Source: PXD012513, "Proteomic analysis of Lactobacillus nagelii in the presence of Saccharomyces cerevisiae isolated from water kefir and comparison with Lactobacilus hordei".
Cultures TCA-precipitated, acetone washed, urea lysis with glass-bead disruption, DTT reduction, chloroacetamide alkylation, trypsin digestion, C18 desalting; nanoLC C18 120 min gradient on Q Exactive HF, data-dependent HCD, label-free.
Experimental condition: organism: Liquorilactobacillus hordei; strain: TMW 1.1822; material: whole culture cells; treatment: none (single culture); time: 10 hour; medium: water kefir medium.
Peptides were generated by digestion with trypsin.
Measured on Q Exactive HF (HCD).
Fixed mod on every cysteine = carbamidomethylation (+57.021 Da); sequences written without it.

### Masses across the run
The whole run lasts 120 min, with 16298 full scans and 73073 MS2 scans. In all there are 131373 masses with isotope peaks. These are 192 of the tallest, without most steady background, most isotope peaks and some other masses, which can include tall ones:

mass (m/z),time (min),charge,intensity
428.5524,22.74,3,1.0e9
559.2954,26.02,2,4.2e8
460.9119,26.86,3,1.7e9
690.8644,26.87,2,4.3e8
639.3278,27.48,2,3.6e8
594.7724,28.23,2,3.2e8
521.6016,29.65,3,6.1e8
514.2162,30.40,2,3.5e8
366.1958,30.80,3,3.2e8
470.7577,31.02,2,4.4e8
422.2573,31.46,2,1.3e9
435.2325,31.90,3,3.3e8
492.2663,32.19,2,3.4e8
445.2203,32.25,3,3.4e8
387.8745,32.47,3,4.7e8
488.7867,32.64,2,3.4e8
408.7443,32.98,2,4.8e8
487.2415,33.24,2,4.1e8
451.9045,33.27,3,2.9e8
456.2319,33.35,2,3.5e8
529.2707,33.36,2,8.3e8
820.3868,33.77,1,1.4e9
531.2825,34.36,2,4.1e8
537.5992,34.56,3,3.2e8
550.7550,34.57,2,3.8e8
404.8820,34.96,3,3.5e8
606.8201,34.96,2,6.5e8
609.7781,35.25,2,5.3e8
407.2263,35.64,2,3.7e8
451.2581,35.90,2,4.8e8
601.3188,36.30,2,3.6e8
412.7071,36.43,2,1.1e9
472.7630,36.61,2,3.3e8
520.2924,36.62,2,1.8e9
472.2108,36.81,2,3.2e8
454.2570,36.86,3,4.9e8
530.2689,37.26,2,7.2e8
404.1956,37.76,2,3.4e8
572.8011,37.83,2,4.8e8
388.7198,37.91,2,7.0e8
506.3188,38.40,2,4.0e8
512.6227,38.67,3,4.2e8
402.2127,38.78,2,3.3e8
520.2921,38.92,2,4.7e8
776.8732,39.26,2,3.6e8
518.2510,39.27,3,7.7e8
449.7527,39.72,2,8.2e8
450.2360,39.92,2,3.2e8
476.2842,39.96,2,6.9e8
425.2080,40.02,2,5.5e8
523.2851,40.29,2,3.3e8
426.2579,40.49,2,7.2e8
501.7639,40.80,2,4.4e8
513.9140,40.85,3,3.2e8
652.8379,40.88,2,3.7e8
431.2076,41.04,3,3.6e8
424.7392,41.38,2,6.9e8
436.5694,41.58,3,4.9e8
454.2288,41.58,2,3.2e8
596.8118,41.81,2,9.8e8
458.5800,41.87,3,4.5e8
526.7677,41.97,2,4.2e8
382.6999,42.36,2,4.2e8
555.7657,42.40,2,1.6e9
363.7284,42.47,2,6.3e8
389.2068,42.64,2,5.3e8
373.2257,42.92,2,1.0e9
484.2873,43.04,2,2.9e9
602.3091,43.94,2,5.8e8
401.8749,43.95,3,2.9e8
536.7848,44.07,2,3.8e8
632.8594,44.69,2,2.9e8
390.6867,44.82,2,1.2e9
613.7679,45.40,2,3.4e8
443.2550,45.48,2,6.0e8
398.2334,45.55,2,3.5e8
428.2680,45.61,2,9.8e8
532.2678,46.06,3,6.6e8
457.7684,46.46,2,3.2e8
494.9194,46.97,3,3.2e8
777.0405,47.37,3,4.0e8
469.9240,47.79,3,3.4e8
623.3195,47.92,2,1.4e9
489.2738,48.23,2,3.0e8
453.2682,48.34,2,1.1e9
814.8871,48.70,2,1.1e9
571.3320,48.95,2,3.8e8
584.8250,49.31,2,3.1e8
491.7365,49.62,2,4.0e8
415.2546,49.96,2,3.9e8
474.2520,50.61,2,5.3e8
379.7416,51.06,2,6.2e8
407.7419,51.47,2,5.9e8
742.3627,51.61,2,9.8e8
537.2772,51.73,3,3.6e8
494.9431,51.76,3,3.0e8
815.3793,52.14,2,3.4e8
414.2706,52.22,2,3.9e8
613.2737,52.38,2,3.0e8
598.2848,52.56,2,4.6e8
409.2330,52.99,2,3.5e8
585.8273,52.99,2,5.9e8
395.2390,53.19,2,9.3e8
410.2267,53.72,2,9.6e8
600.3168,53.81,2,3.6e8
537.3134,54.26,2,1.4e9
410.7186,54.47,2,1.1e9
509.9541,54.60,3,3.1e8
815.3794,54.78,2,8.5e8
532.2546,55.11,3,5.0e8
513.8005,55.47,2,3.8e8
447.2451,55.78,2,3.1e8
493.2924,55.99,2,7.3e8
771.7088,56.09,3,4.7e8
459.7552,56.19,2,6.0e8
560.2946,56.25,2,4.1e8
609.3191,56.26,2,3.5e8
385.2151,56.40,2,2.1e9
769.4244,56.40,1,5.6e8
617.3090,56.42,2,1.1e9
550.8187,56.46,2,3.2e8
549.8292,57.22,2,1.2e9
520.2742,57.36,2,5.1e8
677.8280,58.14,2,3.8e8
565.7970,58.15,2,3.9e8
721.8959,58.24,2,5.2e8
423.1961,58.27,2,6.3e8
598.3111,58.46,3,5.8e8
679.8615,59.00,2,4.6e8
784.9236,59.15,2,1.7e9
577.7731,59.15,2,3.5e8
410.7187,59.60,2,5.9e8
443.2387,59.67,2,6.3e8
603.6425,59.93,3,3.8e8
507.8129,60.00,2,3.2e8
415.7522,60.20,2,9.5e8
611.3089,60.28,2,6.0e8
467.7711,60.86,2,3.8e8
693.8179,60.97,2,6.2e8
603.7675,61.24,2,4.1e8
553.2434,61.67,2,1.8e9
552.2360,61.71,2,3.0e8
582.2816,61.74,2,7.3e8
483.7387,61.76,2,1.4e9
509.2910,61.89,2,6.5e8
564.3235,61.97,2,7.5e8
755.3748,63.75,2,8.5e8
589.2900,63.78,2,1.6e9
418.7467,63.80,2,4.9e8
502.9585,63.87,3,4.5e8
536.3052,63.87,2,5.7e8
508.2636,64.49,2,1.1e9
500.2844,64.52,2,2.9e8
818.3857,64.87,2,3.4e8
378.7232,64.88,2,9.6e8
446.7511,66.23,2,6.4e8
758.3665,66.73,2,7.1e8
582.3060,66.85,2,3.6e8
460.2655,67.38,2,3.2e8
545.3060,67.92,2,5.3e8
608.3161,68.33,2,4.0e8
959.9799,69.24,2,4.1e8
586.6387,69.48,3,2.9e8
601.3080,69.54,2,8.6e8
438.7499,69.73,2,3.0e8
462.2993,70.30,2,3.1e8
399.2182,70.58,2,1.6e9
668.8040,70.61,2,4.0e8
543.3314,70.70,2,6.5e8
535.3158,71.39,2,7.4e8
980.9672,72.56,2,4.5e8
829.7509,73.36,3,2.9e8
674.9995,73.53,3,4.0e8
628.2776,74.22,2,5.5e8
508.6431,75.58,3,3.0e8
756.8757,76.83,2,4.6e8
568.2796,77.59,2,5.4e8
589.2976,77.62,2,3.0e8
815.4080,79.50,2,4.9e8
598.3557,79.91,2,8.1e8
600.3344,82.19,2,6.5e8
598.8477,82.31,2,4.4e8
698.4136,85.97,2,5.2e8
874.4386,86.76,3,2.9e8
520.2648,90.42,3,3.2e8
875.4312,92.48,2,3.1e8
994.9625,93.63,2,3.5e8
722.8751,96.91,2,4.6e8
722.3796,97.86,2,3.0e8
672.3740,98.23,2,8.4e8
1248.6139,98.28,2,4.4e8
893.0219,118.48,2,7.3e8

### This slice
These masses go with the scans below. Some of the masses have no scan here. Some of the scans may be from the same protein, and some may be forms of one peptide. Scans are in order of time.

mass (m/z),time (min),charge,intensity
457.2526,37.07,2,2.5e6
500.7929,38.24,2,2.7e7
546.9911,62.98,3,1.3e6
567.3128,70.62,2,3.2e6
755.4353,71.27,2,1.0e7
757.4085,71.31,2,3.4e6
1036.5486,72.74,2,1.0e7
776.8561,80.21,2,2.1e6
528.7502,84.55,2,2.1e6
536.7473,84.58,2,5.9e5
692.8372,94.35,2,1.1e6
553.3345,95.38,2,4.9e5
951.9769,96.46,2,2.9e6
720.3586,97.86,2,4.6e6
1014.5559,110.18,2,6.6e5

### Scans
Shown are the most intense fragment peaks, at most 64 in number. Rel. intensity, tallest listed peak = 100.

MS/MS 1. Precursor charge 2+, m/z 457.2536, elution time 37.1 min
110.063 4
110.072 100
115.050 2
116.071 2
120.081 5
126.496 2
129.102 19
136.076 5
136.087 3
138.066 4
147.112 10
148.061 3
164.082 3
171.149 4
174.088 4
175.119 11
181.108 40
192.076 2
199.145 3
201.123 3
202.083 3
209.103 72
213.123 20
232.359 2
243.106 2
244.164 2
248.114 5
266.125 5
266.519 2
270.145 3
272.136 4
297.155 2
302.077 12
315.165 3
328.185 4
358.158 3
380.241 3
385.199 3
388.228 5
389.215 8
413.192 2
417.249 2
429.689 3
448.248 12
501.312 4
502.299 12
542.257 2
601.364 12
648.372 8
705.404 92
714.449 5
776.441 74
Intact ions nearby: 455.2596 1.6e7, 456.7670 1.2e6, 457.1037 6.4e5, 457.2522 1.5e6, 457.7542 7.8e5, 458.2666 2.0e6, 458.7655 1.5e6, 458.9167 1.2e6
Top candidate: HAGFIVNR
Estimated confidence: 99%
Next best: none close
Peak assignments:
| m/z | ion |
|---|---|
| 175.119 | y1 |
| 388.228 | y3 |
| 501.312 | y4 |
| 705.404 | y6 |
| 776.441 | y7 |
| 209.103 | b2 |
| 266.125 | b3 |
| 413.192 | b4 |
| 272.136 | y2-NH3 |
| 248.114 | b3-H2O |
| 181.108 | a2 |
| 385.199 | a4 |
| 448.248 | prec-H2O^2+ |
| 389.215 | internal-AGFI |
| 417.249 | internal-GFIV |
| 110.072 | imm(H) |
| 120.081 | imm(F) |

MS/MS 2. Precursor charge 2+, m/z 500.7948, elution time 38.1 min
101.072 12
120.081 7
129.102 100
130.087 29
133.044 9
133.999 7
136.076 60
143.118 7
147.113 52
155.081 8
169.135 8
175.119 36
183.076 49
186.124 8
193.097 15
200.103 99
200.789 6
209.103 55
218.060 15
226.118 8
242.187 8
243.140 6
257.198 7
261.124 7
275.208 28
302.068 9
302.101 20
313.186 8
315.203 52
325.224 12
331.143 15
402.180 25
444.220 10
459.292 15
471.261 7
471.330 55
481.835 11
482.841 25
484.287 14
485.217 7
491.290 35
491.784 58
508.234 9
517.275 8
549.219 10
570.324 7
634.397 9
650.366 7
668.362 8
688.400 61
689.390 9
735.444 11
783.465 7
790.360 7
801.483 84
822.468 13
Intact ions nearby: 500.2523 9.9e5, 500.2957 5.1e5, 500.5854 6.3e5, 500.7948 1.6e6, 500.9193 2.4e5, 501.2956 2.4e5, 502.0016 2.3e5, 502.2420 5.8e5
Top candidate: AQLTQAQLK
Estimated confidence: 65%
Next best: none close
Peak assignments:
| m/z | ion |
|---|---|
| 147.113 | y1 |
| 459.292 | y4 |
| 688.400 | y6 |
| 801.483 | y7 |
| 200.103 | b2 |
| 313.186 | b3 |
| 129.102 | y1-H2O |
| 130.087 | y1-NH3 |
| 242.187 | y2-H2O |
| 570.324 | y5-NH3 |
| 183.076 | b2-NH3 |
| 491.784 | prec-H2O^2+ |
| 101.072 | imm(Q) |

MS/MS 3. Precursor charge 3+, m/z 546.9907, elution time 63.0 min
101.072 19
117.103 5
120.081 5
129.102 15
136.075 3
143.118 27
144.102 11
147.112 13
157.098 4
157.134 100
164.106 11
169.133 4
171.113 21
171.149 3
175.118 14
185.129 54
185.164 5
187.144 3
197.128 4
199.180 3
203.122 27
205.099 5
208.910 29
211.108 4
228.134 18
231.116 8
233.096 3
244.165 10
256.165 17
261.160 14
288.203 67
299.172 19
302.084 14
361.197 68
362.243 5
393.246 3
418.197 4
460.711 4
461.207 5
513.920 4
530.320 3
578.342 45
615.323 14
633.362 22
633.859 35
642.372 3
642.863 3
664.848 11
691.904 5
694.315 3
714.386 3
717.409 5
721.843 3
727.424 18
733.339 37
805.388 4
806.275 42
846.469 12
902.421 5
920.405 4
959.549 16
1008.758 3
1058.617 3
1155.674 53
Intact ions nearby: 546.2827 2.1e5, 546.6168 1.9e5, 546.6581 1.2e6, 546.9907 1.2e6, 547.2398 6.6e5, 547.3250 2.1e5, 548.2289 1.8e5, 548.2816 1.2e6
Top candidate: ALAVQPVLEQQVSKK with an M+1 precursor
Estimated confidence: 99%
Next best: none close
Peak assignments:
| m/z | ion |
|---|---|
| 147.112 | y1 |
| 362.243 | y3 |
| 846.469 | y7 |
| 959.549 | y8 |
| 1058.617 | y9 |
| 1155.674 | y10 |
| 578.342 | y10^2+ |
| 642.372 | y11^2+ |
| 691.904 | y12^2+ |
| 727.424 | y13^2+ |
| 185.129 | b2 |
| 256.165 | b3 |
| 129.102 | y1-H2O |
| 633.362 | y11-H2O^2+ |
| 633.859 | y11-NH3^2+ |
| 157.134 | a2 |
| 299.172 | internal-AVQ |
| 101.072 | imm(Q) |

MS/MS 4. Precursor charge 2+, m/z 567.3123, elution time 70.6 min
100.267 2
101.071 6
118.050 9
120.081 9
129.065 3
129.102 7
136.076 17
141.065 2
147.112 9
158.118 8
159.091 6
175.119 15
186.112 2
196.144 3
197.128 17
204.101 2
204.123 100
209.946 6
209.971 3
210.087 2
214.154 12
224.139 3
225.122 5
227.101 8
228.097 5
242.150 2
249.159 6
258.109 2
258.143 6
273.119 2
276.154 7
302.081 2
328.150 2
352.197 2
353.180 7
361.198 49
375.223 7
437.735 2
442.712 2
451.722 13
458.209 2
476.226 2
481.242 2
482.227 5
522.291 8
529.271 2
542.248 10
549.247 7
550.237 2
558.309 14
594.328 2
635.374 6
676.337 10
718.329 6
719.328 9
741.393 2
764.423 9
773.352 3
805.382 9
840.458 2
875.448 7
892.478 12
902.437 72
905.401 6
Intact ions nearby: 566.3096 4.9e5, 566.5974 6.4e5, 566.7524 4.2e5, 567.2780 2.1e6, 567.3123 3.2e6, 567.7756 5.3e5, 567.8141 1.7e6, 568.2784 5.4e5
Top candidate: QIQELFVEK
Estimated confidence: 99%
Next best: none close
Peak assignments:
| m/z | ion |
|---|---|
| 147.112 | y1 |
| 276.154 | y2 |
| 375.223 | y3 |
| 522.291 | y4 |
| 635.374 | y5 |
| 764.423 | y6 |
| 892.478 | y7 |
| 242.150 | b2 |
| 129.102 | y1-H2O |
| 258.143 | y2-H2O |
| 875.448 | y7-NH3 |
| 437.735 | y7-H2O^2+ |
| 224.139 | b2-H2O |
| 225.122 | b2-NH3 |
| 352.197 | b3-H2O |
| 353.180 | b3-NH3 |
| 481.242 | b4-H2O |
| 482.227 | b4-NH3 |
| 594.328 | b5-H2O |
| 741.393 | b6-H2O |
| 840.458 | b7-H2O |
| 101.071 | a1 |
| 214.154 | a2 |
| 558.309 | prec-H2O^2+ |
| 120.081 | imm(F) |

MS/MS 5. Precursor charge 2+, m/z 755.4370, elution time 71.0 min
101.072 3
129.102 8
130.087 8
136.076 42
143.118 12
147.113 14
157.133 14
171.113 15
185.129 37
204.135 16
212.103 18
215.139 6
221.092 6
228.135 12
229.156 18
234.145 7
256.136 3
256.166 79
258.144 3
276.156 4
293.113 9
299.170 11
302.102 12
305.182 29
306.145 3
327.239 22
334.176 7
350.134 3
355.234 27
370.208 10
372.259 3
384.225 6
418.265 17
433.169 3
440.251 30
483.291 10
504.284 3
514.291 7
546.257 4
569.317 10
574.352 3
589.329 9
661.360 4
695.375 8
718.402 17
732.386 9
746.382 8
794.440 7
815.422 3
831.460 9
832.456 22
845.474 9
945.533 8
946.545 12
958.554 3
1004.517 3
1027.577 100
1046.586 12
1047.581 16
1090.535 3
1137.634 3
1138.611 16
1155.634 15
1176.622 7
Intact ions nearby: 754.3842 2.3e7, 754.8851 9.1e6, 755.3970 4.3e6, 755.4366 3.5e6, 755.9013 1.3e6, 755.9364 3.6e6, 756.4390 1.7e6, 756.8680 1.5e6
Top candidate: ALAVQPVLEQQVSK
Estimated confidence: 99%
Next best: none close
Peak assignments:
| m/z | ion |
|---|---|
| 147.113 | y1 |
| 234.145 | y2 |
| 589.329 | y5 |
| 831.460 | y7 |
| 1027.577 | y9 |
| 514.291 | y9^2+ |
| 1155.634 | y10 |
| 185.129 | b2 |
| 256.166 | b3 |
| 355.234 | b4 |
| 483.291 | b5 |
| 129.102 | y1-H2O |
| 130.087 | y1-NH3 |
| 1137.634 | y10-H2O |
| 1138.611 | y10-NH3 |
| 569.317 | y10-H2O^2+ |
| 157.133 | a2 |
| 327.239 | a4 |
| 143.118 | internal-AV-CO |
| 171.113 | internal-AV |
| 228.135 | internal-VQ |
| 299.170 | internal-AVQ |
| 695.375 | internal-PVLEQQ |
| 101.072 | imm(Q) |

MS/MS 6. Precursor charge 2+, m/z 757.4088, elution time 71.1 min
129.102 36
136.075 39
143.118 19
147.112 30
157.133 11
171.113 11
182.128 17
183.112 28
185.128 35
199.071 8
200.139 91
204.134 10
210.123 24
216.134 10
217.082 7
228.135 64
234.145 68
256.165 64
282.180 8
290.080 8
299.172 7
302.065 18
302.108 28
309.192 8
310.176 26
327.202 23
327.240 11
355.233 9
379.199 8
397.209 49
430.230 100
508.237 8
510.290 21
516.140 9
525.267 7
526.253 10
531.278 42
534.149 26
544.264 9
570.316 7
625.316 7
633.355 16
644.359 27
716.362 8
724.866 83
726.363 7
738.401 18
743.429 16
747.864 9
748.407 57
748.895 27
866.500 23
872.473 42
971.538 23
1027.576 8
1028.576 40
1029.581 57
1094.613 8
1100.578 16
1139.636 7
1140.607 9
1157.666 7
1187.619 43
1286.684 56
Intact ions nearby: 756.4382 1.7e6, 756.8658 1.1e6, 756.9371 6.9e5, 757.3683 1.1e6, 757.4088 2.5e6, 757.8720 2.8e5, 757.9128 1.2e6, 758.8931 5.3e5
Top candidate: QVVSEVEVLTPEGK
Estimated confidence: 99%
Next best: none close
Peak assignments:
| m/z | ion |
|---|---|
| 147.112 | y1 |
| 204.134 | y2 |
| 430.230 | y4 |
| 531.278 | y5 |
| 644.359 | y6 |
| 743.429 | y7 |
| 872.473 | y8 |
| 971.538 | y9 |
| 1100.578 | y10 |
| 1187.619 | y11 |
| 1286.684 | y12 |
| 228.135 | b2 |
| 327.202 | b3 |
| 129.102 | y1-H2O |
| 210.123 | b2-H2O |
| 309.192 | b3-H2O |
| 310.176 | b3-NH3 |
| 397.209 | b4-NH3 |
| 525.267 | b5-H2O |
| 526.253 | b5-NH3 |
| 625.316 | b6-NH3 |
| 200.139 | a2 |
| 748.407 | prec-H2O^2+ |
| 748.895 | prec-NH3^2+ |
| 199.071 | internal-SE-H2O |
| 217.082 | internal-SE |

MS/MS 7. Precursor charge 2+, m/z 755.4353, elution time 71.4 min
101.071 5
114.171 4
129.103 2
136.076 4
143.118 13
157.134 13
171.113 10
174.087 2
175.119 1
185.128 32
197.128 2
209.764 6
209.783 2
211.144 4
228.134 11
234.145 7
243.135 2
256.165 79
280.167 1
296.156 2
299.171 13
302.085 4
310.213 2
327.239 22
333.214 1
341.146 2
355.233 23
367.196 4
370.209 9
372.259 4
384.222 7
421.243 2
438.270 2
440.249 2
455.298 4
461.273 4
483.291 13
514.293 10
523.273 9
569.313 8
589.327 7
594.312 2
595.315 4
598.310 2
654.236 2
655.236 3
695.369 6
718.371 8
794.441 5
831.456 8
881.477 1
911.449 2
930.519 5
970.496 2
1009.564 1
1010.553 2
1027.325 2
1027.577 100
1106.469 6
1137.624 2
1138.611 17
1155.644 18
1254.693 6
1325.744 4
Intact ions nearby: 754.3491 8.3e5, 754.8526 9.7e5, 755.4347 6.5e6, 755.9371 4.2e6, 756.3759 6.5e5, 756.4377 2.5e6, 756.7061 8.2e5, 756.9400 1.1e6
Same precursor as scan 5 and at about the same time. The peaks in common include scan 5's b4, b5, y2, y5, y7, y9, y9^2+ and y10.
Top candidate: ALAVQPVLEQQVSK
Estimated confidence: 99%
Next best: none close
Peak assignments:
| m/z | ion |
|---|---|
| 234.145 | y2 |
| 333.214 | y3 |
| 461.273 | y4 |
| 589.327 | y5 |
| 718.371 | y6 |
| 831.456 | y7 |
| 930.519 | y8 |
| 1027.577 | y9 |
| 514.293 | y9^2+ |
| 1155.644 | y10 |
| 1254.693 | y11 |
| 1325.744 | y12 |
| 185.128 | b2 |
| 256.165 | b3 |
| 355.233 | b4 |
| 483.291 | b5 |
| 129.103 | y1-H2O |
| 1009.564 | y9-H2O |
| 1010.553 | y9-NH3 |
| 1137.624 | y10-H2O |
| 1138.611 | y10-NH3 |
| 569.313 | y10-H2O^2+ |
| 157.134 | a2 |
| 327.239 | a4 |
| 455.298 | a5 |
| 143.118 | internal-AV-CO |
| 171.113 | internal-AV |
| 197.128 | internal-PV |
| 228.134 | internal-VQ |
| 243.135 | internal-LE |
| 299.171 | internal-AVQ |
| 310.213 | internal-PVL |
| 438.270 | internal-QPVL |
| 695.369 | internal-PVLEQQ |
| 101.071 | imm(Q) |

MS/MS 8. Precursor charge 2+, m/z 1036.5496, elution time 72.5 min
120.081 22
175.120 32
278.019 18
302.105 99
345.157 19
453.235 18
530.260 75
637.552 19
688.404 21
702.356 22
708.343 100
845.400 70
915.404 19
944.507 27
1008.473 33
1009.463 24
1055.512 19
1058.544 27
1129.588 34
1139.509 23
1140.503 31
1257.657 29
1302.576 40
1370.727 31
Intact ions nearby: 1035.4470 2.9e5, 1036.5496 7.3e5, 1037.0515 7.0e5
Top candidate: AQFQQVLQANQQSLNVQK
Estimated confidence: 90%
Next best: none close
Peak assignments:
| m/z | ion |
|---|---|
| 688.404 | y6 |
| 944.507 | y8 |
| 1058.544 | y9 |
| 1129.588 | y10 |
| 1257.657 | y11 |
| 1370.727 | y12 |
| 702.356 | b6 |
| 120.081 | imm(F) |

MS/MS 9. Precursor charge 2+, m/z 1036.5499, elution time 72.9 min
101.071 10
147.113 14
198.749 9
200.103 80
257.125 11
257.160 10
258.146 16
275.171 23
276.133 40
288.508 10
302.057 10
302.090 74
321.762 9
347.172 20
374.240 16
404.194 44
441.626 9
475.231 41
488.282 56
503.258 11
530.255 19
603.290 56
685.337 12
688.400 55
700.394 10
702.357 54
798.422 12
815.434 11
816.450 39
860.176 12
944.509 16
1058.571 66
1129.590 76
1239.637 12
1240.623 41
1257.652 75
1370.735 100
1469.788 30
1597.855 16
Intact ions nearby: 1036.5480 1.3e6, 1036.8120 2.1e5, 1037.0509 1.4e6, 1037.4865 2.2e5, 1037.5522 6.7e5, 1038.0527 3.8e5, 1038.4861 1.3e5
The same precursor as scan 8 and at about the same time. Shared peaks include that scan's b6, y6, y8, y10, y11 and y12.
Top candidate: AQFQQVLQANQQSLNVQK
Estimated confidence: 99%
Next best: none close
Peak assignments:
| m/z | ion |
|---|---|
| 147.113 | y1 |
| 275.171 | y2 |
| 374.240 | y3 |
| 488.282 | y4 |
| 688.400 | y6 |
| 816.450 | y7 |
| 944.509 | y8 |
| 1058.571 | y9 |
| 1129.590 | y10 |
| 1257.652 | y11 |
| 1370.735 | y12 |
| 1469.788 | y13 |
| 1597.855 | y14 |
| 200.103 | b2 |
| 347.172 | b3 |
| 475.231 | b4 |
| 603.290 | b5 |
| 702.357 | b6 |
| 815.434 | b7 |
| 257.160 | y2-H2O |
| 258.146 | y2-NH3 |
| 1239.637 | y11-H2O |
| 1240.623 | y11-NH3 |
| 685.337 | b6-NH3 |
| 798.422 | b7-NH3 |
| 257.125 | internal-QQ |
| 276.133 | internal-QF |
| 404.194 | internal-QFQ |
| 503.258 | internal-FQQV |
| 101.071 | imm(Q) |

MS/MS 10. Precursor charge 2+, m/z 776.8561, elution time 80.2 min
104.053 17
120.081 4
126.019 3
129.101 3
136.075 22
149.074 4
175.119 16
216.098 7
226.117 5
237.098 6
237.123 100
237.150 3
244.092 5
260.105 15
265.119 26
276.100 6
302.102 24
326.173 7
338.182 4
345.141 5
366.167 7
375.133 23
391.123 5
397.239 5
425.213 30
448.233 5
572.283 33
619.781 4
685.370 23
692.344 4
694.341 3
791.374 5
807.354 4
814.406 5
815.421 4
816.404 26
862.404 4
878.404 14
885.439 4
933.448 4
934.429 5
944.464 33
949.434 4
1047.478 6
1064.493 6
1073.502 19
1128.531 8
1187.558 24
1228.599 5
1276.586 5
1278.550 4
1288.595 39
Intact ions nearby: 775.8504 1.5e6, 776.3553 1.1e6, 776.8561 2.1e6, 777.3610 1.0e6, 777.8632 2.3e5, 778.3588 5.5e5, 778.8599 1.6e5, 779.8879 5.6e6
Top candidate: TYTNEQMLFSYR
Estimated confidence: 99%
Next best: none close
Peak assignments:
| m/z | ion |
|---|---|
| 175.119 | y1 |
| 338.182 | y2 |
| 425.213 | y3 |
| 572.283 | y4 |
| 685.370 | y5 |
| 816.404 | y6 |
| 944.464 | y7 |
| 1073.502 | y8 |
| 1187.558 | y9 |
| 1288.595 | y10 |
| 265.119 | b2 |
| 366.167 | b3 |
| 237.123 | a2 |
| 216.098 | internal-TN |
| 244.092 | internal-NE |
| 260.105 | internal-QM |
| 345.141 | internal-TNE |
| 104.053 | imm(M) |
| 120.081 | imm(F) |
| 136.075 | imm(Y) |

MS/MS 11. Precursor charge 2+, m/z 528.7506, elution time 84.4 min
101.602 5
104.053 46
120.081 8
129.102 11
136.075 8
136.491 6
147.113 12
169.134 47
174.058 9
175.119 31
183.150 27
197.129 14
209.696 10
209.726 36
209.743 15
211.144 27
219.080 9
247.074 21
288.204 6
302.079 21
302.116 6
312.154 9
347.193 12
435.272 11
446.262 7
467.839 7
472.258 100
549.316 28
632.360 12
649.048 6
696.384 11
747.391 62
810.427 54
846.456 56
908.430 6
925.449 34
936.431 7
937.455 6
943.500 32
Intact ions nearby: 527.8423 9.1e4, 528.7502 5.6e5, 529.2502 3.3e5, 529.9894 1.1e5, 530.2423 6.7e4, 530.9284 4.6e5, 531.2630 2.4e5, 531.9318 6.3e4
Top candidate: MDNFNFLR
Estimated confidence: 99%
Next best: none close
Peak assignments:
| m/z | ion |
|---|---|
| 175.119 | y1 |
| 288.204 | y2 |
| 435.272 | y3 |
| 549.316 | y4 |
| 696.384 | y5 |
| 810.427 | y6 |
| 925.449 | y7 |
| 247.074 | b2 |
| 908.430 | y7-NH3 |
| 219.080 | a2 |
| 104.053 | imm(M) |
| 120.081 | imm(F) |

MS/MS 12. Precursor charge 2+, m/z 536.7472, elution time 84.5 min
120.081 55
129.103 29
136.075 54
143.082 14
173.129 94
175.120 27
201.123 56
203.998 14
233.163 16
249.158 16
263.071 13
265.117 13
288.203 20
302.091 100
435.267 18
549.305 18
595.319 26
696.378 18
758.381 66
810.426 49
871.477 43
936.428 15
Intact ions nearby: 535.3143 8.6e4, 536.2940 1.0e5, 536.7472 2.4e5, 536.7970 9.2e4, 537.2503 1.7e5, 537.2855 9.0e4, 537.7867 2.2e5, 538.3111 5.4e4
Compared with scan 11, the neutral mass is about 15.99 Da heavier. Recurring here: scan 11's y1, y2, y3, y4, y5 and y6. Moved by the same mass: that scan's b2 to 263.071.
Top candidate: M[+15.9949]DNFNFLR
Estimated confidence: 99%
Next best: none close
Peak assignments:
| m/z | ion |
|---|---|
| 175.120 | y1 |
| 288.203 | y2 |
| 435.267 | y3 |
| 549.305 | y4 |
| 696.378 | y5 |
| 810.426 | y6 |
| 263.071 | b2 |
| 120.081 | imm(F) |

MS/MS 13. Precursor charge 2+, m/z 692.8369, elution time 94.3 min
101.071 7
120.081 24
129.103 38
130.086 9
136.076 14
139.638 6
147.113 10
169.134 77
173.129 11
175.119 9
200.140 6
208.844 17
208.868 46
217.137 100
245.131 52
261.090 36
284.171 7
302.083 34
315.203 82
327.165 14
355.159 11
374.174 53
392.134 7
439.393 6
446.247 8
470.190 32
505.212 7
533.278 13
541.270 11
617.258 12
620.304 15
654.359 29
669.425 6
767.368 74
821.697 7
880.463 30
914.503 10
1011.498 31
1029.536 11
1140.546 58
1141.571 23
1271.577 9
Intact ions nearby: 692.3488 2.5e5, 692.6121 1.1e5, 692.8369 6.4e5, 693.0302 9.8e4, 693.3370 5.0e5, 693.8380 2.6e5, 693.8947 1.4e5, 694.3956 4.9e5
Top candidate: IMEMIFSSMPAK
Estimated confidence: 99%
Next best: none close
Peak assignments:
| m/z | ion |
|---|---|
| 147.113 | y1 |
| 315.203 | y3 |
| 446.247 | y4 |
| 533.278 | y5 |
| 620.304 | y6 |
| 767.368 | y7 |
| 880.463 | y8 |
| 1011.498 | y9 |
| 1140.546 | y10 |
| 1271.577 | y11 |
| 245.131 | b2 |
| 374.174 | b3 |
| 505.212 | b4 |
| 129.103 | y1-H2O |
| 130.086 | y1-NH3 |
| 200.140 | y2-H2O |
| 217.137 | a2 |
| 261.090 | internal-ME |
| 120.081 | imm(F) |

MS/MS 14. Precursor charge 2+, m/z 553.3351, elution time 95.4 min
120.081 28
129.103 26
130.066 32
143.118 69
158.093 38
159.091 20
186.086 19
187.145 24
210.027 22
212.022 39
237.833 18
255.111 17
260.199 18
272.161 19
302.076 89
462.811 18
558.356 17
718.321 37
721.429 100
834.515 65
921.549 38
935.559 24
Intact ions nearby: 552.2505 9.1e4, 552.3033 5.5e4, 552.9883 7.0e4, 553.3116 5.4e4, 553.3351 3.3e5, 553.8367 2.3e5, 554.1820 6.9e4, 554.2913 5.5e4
Top candidate: GLTLYLLGQK
Estimated confidence: 85%
Next best: none close
Peak assignments:
| m/z | ion |
|---|---|
| 558.356 | y5 |
| 721.429 | y6 |
| 834.515 | y7 |
| 935.559 | y8 |
| 272.161 | b3 |
| 129.103 | y1-H2O |
| 143.118 | a2 |

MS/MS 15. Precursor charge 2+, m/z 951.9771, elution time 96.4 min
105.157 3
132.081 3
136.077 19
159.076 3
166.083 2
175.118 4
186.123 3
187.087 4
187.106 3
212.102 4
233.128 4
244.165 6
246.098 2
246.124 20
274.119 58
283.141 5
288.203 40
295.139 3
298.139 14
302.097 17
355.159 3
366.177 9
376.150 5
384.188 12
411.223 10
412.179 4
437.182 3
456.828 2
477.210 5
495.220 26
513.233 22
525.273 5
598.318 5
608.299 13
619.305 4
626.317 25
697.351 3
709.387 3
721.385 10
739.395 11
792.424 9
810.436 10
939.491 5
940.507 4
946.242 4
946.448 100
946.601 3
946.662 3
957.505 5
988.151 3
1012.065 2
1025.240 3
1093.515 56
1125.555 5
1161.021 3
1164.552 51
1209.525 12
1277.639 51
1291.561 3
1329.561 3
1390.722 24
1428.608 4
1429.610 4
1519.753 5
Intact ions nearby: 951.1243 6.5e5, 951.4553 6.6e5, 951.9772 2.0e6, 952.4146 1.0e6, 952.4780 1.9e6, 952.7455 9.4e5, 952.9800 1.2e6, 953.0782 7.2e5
Top candidate: TGGPAEILAFPTESEDIR
Estimated confidence: 99%
Next best: none close
Peak assignments:
| m/z | ion |
|---|---|
| 175.118 | y1 |
| 288.203 | y2 |
| 619.305 | y5 |
| 946.448 | y8 |
| 1093.515 | y9 |
| 1164.552 | y10 |
| 1277.639 | y11 |
| 1390.722 | y12 |
| 1519.753 | y13 |
| 159.076 | b2 |
| 384.188 | b5 |
| 513.233 | b6 |
| 626.317 | b7 |
| 739.395 | b8 |
| 810.436 | b9 |
| 957.505 | b10 |
| 295.139 | b4-H2O |
| 366.177 | b5-H2O |
| 495.220 | b6-H2O |
| 608.299 | b7-H2O |
| 721.385 | b8-H2O |
| 792.424 | b9-H2O |
| 939.491 | b10-H2O |
| 598.318 | a7 |
| 212.102 | internal-GGP |
| 283.141 | internal-GGPA |
| 298.139 | internal-PAE |
| 355.159 | internal-GPAE |
| 411.223 | internal-PAEI |

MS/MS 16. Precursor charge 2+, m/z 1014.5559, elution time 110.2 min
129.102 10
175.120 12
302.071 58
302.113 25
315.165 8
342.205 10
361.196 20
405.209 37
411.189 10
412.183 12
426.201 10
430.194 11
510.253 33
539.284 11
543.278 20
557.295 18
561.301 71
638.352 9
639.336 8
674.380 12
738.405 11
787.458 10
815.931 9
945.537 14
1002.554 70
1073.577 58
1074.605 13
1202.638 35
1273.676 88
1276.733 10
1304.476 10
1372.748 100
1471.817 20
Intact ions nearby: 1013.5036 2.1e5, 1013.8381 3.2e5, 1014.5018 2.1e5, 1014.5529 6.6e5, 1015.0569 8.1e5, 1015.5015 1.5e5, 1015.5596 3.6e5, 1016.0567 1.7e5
Top candidate: IIDNTVVAEAGSALIGVTER
Estimated confidence: 99%
Next best: none close
Peak assignments:
| m/z | ion |
|---|---|
| 175.120 | y1 |
| 405.209 | y3 |
| 561.301 | y5 |
| 674.380 | y6 |
| 787.458 | y7 |
| 945.537 | y9 |
| 1002.554 | y10 |
| 1073.577 | y11 |
| 1202.638 | y12 |
| 1273.676 | y13 |
| 1372.748 | y14 |
| 1471.817 | y15 |
| 342.205 | b3 |
| 557.295 | b5 |
| 539.284 | b5-H2O |
| 638.352 | b6-H2O |
| 639.336 | b6-NH3 |
| 738.405 | b7-NH3 |
| 315.165 | internal-NTV |
| 430.194 | internal-DNTV |

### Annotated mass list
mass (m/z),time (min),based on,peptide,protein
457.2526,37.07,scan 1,HAGFIVNR,murB
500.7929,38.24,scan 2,AQLTQAQLK (uncertain),"ABC transporter permease (A0A3Q8CS35), if the peptide is right"
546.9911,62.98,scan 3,ALAVQPVLEQQVSKK with an M+1 precursor,ABC transporter permease (A0A3Q8CS35)
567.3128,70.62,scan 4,QIQELFVEK,murB
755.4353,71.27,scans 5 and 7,ALAVQPVLEQQVSK,ABC transporter permease (A0A3Q8CS35)
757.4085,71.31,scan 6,QVVSEVEVLTPEGK,murB
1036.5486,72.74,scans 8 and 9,AQFQQVLQANQQSLNVQK,ABC transporter permease (A0A3Q8CS35)
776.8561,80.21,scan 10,TYTNEQMLFSYR,murB
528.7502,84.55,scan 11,MDNFNFLR,murB
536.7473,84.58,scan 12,M[+15.9949]DNFNFLR,murB
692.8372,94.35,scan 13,IMEMIFSSMPAK,ABC transporter permease (A0A3Q8CS35)
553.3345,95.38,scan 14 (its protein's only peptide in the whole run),GLTLYLLGQK,Transcriptional regulator (A0A3Q8CY57) (rests on one peptide)
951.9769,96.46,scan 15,TGGPAEILAFPTESEDIR,murB
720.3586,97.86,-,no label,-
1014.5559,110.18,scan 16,IIDNTVVAEAGSALIGVTER,murB

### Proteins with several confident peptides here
- Scans 1, 4, 6, 10, 11, 12, 15 and 16: 7 peptides of UDP-N-acetylenolpyruvoylglucosamine reductase (murB, A0A3Q8CKL9, Liquorilactobacillus hordei). These scans cover residues 3-11, 31-48, 92-111, 147-160, 163-174, 204-211 and 257-264 of its 301 residues.
- Scans 3, 5, 7, 8, 9 and 13: 4 peptides of ABC transporter permease (BSQ49_01310, A0A3Q8CS35, Liquorilactobacillus hordei). These scans cover residues 121-138, 148-162 and 204-215 of its 406 residues. Scan 2 may belong here too.